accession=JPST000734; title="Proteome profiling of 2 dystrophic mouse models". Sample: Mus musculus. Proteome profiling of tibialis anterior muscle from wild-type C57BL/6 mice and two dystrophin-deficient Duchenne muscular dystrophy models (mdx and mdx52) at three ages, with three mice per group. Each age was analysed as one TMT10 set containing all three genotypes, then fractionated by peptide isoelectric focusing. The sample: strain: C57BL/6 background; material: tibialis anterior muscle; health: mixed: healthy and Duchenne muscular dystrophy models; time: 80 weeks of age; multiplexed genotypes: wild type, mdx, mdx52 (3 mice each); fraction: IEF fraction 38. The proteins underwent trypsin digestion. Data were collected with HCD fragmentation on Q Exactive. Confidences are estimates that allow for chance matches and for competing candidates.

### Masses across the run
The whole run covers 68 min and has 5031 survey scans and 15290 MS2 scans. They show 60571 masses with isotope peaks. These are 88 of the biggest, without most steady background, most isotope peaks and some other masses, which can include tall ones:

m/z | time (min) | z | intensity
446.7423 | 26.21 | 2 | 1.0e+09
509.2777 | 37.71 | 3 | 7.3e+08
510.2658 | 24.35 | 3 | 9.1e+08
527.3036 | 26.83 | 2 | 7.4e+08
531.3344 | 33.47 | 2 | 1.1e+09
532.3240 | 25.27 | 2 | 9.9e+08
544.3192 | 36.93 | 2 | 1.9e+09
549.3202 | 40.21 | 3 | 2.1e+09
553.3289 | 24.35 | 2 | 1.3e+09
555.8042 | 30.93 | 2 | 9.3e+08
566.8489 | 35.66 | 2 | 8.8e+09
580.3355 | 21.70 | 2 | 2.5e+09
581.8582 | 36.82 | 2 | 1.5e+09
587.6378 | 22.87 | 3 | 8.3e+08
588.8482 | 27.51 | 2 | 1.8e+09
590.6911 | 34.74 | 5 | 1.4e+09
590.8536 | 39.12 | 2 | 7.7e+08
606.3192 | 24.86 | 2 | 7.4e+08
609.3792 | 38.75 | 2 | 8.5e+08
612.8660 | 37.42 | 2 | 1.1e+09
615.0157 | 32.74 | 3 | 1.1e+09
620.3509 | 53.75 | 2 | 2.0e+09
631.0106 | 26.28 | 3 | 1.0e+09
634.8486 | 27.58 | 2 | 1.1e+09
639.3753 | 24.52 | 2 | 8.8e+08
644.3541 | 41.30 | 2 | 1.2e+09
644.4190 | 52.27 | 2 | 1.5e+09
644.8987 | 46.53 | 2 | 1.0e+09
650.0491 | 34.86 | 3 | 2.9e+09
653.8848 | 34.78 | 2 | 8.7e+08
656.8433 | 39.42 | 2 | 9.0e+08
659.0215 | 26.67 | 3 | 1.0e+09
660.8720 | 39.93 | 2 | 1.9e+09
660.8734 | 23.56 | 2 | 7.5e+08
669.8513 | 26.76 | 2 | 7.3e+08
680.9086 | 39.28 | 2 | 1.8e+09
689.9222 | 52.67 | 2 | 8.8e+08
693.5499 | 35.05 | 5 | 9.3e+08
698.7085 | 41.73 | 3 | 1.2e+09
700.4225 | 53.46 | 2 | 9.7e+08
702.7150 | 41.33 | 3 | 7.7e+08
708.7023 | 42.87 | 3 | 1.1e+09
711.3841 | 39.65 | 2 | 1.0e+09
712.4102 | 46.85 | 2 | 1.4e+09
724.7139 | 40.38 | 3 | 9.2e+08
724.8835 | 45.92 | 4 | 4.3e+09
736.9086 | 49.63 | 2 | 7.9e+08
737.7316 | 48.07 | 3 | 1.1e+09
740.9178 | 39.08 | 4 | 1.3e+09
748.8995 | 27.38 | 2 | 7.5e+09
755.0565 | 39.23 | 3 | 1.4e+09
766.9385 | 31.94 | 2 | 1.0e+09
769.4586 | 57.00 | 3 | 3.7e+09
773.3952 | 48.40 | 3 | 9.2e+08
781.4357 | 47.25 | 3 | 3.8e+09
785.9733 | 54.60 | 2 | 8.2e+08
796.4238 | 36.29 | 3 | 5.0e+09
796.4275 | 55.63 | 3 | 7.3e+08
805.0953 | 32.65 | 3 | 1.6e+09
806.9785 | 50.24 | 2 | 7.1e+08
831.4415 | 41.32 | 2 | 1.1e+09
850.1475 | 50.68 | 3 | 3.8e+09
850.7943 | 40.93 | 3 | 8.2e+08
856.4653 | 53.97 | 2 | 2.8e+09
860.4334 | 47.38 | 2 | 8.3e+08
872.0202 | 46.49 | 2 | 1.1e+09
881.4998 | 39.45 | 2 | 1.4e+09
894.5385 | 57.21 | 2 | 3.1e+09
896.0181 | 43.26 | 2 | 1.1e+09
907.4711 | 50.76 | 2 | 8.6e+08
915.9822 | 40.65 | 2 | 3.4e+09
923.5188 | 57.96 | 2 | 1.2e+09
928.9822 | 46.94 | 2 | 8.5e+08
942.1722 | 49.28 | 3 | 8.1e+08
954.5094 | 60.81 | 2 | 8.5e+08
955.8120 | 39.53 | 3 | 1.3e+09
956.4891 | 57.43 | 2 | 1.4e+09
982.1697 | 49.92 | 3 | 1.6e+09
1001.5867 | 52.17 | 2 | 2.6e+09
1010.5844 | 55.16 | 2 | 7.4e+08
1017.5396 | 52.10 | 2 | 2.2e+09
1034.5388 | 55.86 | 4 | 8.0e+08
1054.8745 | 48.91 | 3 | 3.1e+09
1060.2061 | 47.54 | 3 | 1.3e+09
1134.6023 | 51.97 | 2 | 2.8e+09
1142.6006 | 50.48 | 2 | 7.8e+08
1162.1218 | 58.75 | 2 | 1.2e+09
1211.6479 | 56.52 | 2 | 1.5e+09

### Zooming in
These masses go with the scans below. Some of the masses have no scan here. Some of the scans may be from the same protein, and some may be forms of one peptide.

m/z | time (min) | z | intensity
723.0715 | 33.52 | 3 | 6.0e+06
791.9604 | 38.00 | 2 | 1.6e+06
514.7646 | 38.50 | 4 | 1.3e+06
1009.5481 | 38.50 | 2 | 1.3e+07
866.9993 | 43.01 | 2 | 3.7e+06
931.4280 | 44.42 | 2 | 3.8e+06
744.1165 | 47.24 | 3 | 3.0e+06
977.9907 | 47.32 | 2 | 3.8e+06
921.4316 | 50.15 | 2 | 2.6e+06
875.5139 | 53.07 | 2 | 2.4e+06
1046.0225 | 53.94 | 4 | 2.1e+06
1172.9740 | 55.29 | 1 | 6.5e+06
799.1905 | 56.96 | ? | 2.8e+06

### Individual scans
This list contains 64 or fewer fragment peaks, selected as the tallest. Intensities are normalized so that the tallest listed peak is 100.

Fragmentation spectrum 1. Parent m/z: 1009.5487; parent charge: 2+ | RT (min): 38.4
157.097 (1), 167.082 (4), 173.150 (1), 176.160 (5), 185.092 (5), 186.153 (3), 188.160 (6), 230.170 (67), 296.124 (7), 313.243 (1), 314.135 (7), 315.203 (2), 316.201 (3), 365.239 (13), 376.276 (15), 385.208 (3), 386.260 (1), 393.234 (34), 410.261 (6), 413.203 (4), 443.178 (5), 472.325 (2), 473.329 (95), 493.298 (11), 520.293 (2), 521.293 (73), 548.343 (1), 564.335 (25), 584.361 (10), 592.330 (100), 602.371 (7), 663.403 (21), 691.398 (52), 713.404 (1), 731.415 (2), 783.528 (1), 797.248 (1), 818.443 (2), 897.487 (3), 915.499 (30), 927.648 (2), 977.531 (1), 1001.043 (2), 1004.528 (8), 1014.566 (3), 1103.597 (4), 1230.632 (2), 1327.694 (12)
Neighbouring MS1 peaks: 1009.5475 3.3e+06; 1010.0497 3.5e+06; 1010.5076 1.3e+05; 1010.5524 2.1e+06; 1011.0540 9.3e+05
Peptide matches:
1. [TMT6plex]-YQAVPSEVPSEEPK[TMT6plex] (secure)
Identified fragments: internal PS-CO = 157.097 | internal PS-H2O = 167.082 | internal PS = 185.092 | tag ion = 230.170 | internal PSE-H2O = 296.124 | internal PSE = 314.135 | a1 = 365.239 | y1 = 376.276 | b1 = 393.234 | internal VPSE = 413.203 | internal PSEE = 443.178 | y2 = 473.329 | a2 = 493.298 | b2 = 521.293 | a3 = 564.335 | y3-H2O = 584.361 | b3 = 592.330 | y3 = 602.371 | a4 = 663.403 | b4 = 691.398 | y4-H2O = 713.404 | y4 = 731.415 | y5 = 818.443 | y6-H2O = 897.487 | y6 = 915.499 | b7 = 1004.528 | y7 = 1014.566 | b8 = 1103.597 | y9 = 1230.632 | y10 = 1327.694

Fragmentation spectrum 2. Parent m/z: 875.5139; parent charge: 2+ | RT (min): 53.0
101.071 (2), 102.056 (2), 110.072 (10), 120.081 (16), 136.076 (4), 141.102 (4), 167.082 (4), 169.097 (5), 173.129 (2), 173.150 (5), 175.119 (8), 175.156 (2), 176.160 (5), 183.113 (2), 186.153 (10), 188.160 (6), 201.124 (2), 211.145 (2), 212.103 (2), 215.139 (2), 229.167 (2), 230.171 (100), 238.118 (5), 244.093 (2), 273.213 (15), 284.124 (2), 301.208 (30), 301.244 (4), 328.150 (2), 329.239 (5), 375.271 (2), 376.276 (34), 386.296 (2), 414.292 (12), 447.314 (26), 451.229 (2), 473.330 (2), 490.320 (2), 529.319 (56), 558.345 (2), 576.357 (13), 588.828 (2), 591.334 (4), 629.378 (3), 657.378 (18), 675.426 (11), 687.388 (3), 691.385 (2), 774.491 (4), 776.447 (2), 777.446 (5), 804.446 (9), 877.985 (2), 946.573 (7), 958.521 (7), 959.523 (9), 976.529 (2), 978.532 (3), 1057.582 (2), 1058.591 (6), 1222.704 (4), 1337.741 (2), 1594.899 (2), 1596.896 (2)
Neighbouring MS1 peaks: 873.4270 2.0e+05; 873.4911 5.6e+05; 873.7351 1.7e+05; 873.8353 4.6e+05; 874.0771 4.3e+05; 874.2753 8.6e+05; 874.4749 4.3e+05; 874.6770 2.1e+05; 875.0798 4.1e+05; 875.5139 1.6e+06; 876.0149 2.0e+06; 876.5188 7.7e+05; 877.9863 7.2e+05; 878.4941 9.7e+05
Peptide matches:
1. [TMT6plex]-ALDQFATVVEAK[TMT6plex] (secure)
Identified fragments: immonium Q = 101.071 | immonium E = 102.056 | immonium F = 120.081 | internal TV-CO = 173.129 | internal TV-H2O = 183.113 | internal TV = 201.124 | tag ion = 230.171 | internal DQ = 244.093 | a1 = 273.213 | b1 = 301.208 | y1 = 376.276 | a2 = 386.296 | b2 = 414.292 | y2 = 447.314 | b3 = 529.319 | y3-H2O = 558.345 | y3 = 576.357 | a4 = 629.378 | b4 = 657.378 | y4 = 675.426 | y5 = 774.491 | a5 = 776.447 | b5 = 804.446 | y7 = 946.573 | b7-H2O = 958.521 | b7 = 976.529 | b8-H2O = 1057.582

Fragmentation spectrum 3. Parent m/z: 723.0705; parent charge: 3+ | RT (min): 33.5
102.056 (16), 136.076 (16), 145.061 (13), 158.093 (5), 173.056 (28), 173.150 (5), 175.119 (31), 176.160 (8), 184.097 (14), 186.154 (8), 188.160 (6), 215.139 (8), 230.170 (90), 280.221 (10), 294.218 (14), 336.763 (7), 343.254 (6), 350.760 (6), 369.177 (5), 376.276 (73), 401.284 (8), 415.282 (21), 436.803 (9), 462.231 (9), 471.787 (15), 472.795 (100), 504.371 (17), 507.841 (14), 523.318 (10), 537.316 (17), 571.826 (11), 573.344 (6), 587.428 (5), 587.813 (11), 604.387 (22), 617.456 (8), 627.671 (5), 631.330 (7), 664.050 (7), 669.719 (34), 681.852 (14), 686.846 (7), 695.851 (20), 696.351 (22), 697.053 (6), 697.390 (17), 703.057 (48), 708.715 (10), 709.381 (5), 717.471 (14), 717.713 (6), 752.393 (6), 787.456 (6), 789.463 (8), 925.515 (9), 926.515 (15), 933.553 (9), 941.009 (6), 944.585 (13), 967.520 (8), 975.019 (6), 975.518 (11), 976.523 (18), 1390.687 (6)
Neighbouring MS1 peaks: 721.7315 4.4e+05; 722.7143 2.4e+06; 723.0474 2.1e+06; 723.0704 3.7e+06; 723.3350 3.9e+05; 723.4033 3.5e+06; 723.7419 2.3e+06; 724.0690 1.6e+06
Peptide matches:
1. [TMT6plex]-LK[TMT6plex]DEEC[Carbamidomethyl]ERLC[Carbamidomethyl]K[TMT6plex] (uncertain)
Identified fragments: immonium E = 102.056 | tag ion = 230.170 | b1 = 343.254 | b2²⁺ = 350.760 | y1 = 376.276 | b4²⁺ = 472.795 | b5²⁺ = 537.316 | b7²⁺ = 681.852 | b4 = 944.585

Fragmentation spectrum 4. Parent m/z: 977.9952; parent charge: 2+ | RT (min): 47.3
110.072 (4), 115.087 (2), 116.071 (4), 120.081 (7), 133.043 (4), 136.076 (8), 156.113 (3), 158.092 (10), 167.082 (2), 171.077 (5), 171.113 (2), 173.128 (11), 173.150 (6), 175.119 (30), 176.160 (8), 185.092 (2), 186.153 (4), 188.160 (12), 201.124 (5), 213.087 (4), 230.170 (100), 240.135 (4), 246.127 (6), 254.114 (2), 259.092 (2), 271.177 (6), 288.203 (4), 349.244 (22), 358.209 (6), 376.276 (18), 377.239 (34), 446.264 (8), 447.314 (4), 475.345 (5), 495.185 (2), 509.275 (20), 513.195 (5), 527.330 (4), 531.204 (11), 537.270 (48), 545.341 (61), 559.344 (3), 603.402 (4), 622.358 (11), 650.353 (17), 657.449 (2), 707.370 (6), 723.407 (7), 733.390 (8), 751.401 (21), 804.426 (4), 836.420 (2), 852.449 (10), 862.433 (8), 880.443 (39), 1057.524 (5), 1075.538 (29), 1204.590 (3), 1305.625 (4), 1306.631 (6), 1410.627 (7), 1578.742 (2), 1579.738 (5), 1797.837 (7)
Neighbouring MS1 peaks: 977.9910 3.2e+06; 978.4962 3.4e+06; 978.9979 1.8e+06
Peptide matches:
1. [TMT6plex]-FC[Carbamidomethyl]LTEPSSGSDVASIR (secure)
Identified fragments: immonium F = 120.081 | immonium C(cam) = 133.043 | y1-NH3 = 158.092 | internal PS-H2O = 167.082 | internal VA = 171.113 | internal SI-CO = 173.128 | y1 = 175.119 | internal PS = 185.092 | internal SI = 201.124 | tag ion = 230.170 | y2-NH3 = 271.177 | y2 = 288.203 | a1 = 349.244 | y3-NH3 = 358.209 | b1 = 377.239 | a2 = 509.275 | y5-H2O = 527.330 | internal PSSGSD = 531.204 | b2 = 537.270 | y5 = 545.341 | a3 = 622.358 | b3 = 650.353 | a4 = 723.407 | b4-H2O = 733.390 | b4 = 751.401 | y8 = 804.426 | a5 = 852.449 | b5-H2O = 862.433 | b5 = 880.443 | y11-H2O = 1057.524 | y11 = 1075.538 | y12 = 1204.590 | y13 = 1305.625 | y13 iso1 = 1306.631 | y15 = 1578.742

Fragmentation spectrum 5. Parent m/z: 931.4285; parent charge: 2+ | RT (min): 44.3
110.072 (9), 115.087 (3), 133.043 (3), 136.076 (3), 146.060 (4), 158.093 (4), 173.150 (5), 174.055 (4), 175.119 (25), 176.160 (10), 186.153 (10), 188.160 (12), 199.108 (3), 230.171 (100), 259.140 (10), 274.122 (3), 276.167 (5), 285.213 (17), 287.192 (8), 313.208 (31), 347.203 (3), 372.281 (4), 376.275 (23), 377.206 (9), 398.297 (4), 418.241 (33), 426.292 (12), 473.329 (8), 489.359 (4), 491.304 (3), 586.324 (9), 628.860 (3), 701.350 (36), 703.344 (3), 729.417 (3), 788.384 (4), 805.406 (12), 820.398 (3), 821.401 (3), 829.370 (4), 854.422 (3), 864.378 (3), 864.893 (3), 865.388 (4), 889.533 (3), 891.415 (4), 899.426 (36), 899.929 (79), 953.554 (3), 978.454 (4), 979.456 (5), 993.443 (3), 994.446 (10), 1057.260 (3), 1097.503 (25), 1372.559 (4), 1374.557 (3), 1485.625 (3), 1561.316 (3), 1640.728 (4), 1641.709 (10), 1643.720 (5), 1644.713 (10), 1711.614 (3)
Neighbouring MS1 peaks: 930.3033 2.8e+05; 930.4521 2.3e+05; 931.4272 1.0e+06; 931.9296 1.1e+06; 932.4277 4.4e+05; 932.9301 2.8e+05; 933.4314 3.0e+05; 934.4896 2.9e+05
Peptide matches:
1. [TMT6plex]-M[Oxidation]LC[Carbamidomethyl]DSW[Trp->Kynurenin]C[Carbamidomethyl]IEAATR (probable)
Identified fragments: immonium C(cam) = 133.043 | y1-NH3 = 158.093 | y1 = 175.119 | tag ion = 230.171 | y2-NH3 = 259.140 | y2 = 276.167 | y3 = 347.203 | b1 = 377.206 | y4 = 418.241 | b2-CH4SO = 426.292 | b3-CH4SO = 586.324 | b4-CH4SO = 701.350 | b5-CH4SO = 788.384 | y7 = 820.398 | parent-CH4SO²⁺ = 899.426 | b6-CH4SO = 978.454 | b6-CH4SO iso1 = 979.456 | y8-NH3 = 993.443 | y9 = 1097.503 | y11 = 1372.559

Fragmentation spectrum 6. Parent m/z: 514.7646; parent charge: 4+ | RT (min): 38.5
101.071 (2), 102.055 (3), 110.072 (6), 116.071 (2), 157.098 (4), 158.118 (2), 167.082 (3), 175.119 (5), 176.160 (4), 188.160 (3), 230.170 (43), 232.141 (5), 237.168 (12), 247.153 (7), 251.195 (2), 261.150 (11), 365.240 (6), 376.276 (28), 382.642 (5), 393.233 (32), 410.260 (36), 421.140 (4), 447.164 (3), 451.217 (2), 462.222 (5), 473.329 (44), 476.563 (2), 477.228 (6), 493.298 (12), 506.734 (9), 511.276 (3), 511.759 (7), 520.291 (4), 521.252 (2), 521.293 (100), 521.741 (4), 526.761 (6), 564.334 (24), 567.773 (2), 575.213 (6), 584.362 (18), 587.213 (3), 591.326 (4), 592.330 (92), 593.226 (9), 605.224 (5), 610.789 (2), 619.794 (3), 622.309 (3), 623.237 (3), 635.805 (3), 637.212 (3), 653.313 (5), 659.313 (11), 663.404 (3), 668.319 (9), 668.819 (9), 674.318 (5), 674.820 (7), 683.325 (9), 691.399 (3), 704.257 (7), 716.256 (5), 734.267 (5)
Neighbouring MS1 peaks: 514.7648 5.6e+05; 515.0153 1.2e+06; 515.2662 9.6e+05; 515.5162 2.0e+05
Compared with scan 1, the neutral mass is about 37.95 Da heavier. Recurring here: scan 1's b1, b2, b3, b4, y1 and y2.
Peptide matches:
1. [TMT6plex]-YQAVPSEVPSEEPK[TMT6plex], carrying a calcium ion in place of two protons (+37.947 Da) at an undetermined site (probable)
Identified fragments: immonium Q = 101.071 | immonium E = 102.055 | tag ion = 230.170 | y2²⁺ = 237.168 | a1 = 365.240 | y1 = 376.276 | b1 = 393.233 | y2 = 473.329 | y6²⁺ = 477.228 | a2 = 493.298 | b2 = 521.293 | y7²⁺ = 526.761 | a3 = 564.334 | y3-H2O = 584.362 | b3 = 592.330 | a4 = 663.404 | y10-H2O²⁺ = 674.318 | y10-H2O²⁺ iso1 = 674.820 | y10²⁺ = 683.325 | b4 = 691.399

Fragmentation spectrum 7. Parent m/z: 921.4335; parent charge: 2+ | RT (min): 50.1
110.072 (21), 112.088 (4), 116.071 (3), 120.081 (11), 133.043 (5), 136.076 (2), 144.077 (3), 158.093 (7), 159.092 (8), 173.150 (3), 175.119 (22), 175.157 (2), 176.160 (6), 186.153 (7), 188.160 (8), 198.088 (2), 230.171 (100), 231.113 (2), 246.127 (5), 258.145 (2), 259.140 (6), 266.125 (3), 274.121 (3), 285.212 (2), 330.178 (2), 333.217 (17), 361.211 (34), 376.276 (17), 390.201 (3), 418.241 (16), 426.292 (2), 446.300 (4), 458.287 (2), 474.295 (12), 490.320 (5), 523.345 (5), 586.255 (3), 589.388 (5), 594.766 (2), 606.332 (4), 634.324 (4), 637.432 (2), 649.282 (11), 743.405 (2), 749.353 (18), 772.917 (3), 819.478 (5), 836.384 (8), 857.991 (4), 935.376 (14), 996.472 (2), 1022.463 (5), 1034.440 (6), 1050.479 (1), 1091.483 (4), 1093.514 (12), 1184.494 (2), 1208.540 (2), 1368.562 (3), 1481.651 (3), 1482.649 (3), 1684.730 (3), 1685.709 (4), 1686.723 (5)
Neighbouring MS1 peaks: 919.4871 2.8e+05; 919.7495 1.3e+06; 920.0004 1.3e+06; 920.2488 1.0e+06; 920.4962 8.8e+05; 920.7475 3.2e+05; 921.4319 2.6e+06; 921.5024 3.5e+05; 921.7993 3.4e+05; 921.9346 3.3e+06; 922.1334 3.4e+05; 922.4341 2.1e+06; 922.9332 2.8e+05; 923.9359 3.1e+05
Peptide matches:
1. [TMT6plex]-MLC[Carbamidomethyl]DSWC[Carbamidomethyl]IEAATR (secure)
Identified fragments: immonium R-NH3 = 112.088 | immonium C(cam) = 133.043 | y1-NH3 = 158.093 | immonium W = 159.092 | y1 = 175.119 | tag ion = 230.171 | y2-NH3 = 259.140 | y3-NH3 = 330.178 | a1 = 333.217 | b1 = 361.211 | y4 = 418.241 | a2 = 446.300 | b2 = 474.295 | a3 = 606.332 | b3 = 634.324 | b4 = 749.353 | b5 = 836.384 | b6 = 1022.463 | y9 = 1093.514 | y10 = 1208.540 | y11 = 1368.562 | y12 = 1481.651 | y12 iso1 = 1482.649

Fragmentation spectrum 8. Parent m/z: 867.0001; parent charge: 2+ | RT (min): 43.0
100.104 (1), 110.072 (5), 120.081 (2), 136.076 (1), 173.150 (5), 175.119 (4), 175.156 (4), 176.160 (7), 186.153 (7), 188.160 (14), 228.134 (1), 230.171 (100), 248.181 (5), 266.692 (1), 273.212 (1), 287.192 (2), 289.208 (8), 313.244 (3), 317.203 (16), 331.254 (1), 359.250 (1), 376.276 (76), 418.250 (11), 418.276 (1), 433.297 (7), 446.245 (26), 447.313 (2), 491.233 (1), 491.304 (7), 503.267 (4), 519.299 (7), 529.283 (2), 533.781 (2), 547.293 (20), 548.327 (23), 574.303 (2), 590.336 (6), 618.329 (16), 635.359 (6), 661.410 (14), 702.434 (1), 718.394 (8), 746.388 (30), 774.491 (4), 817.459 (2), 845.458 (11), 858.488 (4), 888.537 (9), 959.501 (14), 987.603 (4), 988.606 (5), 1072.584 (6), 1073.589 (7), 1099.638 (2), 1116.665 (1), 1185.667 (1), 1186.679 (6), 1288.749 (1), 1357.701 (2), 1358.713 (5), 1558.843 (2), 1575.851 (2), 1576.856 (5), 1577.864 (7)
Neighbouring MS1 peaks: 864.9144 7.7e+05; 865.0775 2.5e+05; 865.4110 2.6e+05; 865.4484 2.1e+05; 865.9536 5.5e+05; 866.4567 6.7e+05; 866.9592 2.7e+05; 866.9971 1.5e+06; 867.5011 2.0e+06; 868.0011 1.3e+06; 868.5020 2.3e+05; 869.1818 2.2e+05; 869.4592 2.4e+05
Peptide matches:
1. [TMT6plex]-SETAQVNLLGDK[TMT6plex] (secure)
Identified fragments: internal QV = 228.134 | tag ion = 230.171 | a1 = 289.208 | b1 = 317.203 | y1-NH3 = 359.250 | y1 = 376.276 | a2 = 418.250 | b2 = 446.245 | y2 = 491.304 | a3 = 519.299 | b3-H2O = 529.283 | b3 = 547.293 | y3 = 548.327 | a4 = 590.336 | b4 = 618.329 | y4 = 661.410 | a5 = 718.394 | b5 = 746.388 | y5 = 774.491 | a6 = 817.459 | b6 = 845.458 | parent-NH3²⁺ = 858.488 | y6 = 888.537 | b7 = 959.501 | y7 = 987.603 | y7 iso1 = 988.606 | b8 = 1072.584 | b8 iso1 = 1073.589 | b9 = 1185.667

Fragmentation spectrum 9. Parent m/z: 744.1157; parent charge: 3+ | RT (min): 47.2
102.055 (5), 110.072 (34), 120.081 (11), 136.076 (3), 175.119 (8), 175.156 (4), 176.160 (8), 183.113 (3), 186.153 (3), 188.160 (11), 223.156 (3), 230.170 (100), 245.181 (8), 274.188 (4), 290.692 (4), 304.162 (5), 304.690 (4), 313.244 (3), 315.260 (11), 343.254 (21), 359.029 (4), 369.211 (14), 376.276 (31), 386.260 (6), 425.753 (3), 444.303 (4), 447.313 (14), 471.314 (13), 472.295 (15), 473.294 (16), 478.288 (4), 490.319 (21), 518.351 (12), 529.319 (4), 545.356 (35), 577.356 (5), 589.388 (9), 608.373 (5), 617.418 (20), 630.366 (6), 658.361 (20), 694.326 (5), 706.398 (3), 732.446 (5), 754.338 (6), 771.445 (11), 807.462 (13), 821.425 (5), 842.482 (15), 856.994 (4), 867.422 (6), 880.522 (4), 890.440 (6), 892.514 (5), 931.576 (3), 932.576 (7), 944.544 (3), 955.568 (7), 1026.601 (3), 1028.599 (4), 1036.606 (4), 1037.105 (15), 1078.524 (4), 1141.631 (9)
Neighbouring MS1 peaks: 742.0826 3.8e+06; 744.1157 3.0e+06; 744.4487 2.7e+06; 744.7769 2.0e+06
Peptide matches:
1. [TMT6plex]-LEGELALADK[TMT6plex]DVAAK[TMT6plex] (secure)
Identified fragments: immonium E = 102.055 | tag ion = 230.170 | a1 = 315.260 | b1 = 343.254 | y1 = 376.276 | a2 = 444.303 | y2 = 447.313 | b2 = 472.295 | y3 = 518.351 | b3 = 529.319 | y6²⁺ = 545.356 | y4 = 617.418 | a4 = 630.366 | b4 = 658.361 | y5 = 732.446 | b5 = 771.445 | b11²⁺ = 807.462 | b6 = 842.482 | b12²⁺ = 856.994 | b13²⁺ = 892.514 | y14²⁺ = 944.544 | b7 = 955.568 | b8 = 1026.601 | b9 = 1141.631

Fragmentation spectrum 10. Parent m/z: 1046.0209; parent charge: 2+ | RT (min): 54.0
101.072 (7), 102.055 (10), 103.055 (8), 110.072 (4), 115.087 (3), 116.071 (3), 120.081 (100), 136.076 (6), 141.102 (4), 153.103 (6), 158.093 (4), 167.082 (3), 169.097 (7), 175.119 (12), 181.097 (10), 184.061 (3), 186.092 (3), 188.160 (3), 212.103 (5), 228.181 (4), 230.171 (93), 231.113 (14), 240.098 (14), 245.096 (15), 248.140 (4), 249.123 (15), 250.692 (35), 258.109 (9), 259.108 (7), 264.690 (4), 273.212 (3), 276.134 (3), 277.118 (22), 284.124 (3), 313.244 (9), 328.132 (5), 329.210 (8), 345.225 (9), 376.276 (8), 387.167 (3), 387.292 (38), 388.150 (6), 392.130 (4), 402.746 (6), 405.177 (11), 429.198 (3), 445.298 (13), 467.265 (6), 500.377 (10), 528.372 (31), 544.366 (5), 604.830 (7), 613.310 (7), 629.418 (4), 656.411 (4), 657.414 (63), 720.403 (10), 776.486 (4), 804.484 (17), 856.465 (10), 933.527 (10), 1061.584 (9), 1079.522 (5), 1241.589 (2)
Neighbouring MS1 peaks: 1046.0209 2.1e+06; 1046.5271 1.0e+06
Peptide matches: not identified

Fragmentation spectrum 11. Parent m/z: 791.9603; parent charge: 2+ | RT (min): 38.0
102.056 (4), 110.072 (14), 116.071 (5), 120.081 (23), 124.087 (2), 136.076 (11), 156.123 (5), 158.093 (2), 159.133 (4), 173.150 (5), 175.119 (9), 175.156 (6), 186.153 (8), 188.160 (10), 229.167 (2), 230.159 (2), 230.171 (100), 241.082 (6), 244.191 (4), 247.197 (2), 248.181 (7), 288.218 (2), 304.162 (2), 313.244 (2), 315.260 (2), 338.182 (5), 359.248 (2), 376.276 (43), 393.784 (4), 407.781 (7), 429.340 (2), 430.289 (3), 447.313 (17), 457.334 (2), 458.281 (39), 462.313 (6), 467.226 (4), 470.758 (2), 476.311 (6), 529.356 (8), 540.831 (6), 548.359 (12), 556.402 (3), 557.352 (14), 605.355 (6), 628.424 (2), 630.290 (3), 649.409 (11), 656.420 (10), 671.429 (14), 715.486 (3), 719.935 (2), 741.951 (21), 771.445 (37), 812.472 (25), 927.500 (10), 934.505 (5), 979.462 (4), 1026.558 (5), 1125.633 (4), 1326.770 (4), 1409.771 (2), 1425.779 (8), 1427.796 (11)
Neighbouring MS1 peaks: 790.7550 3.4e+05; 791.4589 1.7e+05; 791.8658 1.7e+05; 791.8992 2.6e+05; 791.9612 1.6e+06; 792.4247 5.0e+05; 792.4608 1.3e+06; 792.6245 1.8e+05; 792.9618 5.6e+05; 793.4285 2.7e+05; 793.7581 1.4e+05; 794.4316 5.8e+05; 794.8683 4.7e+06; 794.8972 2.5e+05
Peptide matches:
1. [TMT6plex]-K[Succinyl]VVDYTTAK[TMT6plex] (probable)
Identified fragments: immonium Y = 136.076 | tag ion = 230.171 | y1-NH3 = 359.248 | y1 = 376.276 | a1 = 430.289 | y2 = 447.313 | b1 = 458.281 | a2 = 529.356 | y3 = 548.359 | b2 = 557.352 | a3 = 628.424 | y4 = 649.409 | b3 = 656.420 | b4 = 771.445 | y5 = 812.472 | y6 = 927.500 | b5 = 934.505 | y7 = 1026.558 | y8 = 1125.633

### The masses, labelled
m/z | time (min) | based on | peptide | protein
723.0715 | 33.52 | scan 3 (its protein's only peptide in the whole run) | [TMT6plex]-LK[TMT6plex]DEEC[Carbamidomethyl]ERLC[Carbamidomethyl]K[TMT6plex] (only a guess) | Rab3il1, if the peptide is right (rests on one peptide)
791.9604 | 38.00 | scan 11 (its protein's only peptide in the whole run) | [TMT6plex]-K[Succinyl]VVDYTTAK[TMT6plex] | Rab1a (rests on one peptide)
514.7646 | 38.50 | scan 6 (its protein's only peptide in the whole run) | [TMT6plex]-YQAVPSEVPSEEPK[TMT6plex] with a calcium ion in place of two protons (+37.947 Da); the site is not settled | Eif2a (rests on one peptide)
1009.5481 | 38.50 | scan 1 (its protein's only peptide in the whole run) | [TMT6plex]-YQAVPSEVPSEEPK[TMT6plex] | Eif2a (rests on one peptide)
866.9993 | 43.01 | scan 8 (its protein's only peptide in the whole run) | [TMT6plex]-SETAQVNLLGDK[TMT6plex] | Ngly1 (rests on one peptide)
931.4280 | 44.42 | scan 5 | [TMT6plex]-M[Oxidation]LC[Carbamidomethyl]DSW[Trp->Kynurenin]C[Carbamidomethyl]IEAATR | Acadvl
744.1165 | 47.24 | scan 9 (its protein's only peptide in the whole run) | [TMT6plex]-LEGELALADK[TMT6plex]DVAAK[TMT6plex] | Ahnak2 (rests on one peptide)
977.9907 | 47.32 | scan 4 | [TMT6plex]-FC[Carbamidomethyl]LTEPSSGSDVASIR | Acadvl
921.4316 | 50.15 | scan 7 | [TMT6plex]-MLC[Carbamidomethyl]DSWC[Carbamidomethyl]IEAATR | Acadvl
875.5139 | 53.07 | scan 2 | [TMT6plex]-ALDQFATVVEAK[TMT6plex] | Acadvl
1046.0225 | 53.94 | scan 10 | unassigned | -
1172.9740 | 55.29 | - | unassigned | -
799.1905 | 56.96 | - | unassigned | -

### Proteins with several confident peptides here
- Scans 2, 4, 5 and 7: 3 peptides of Very long-chain specific acyl-CoA dehydrogenase, mitochondrial (Acadvl, P50544). These scans cover residues 215-230, 540-551 and 602-614 of its 656 residues.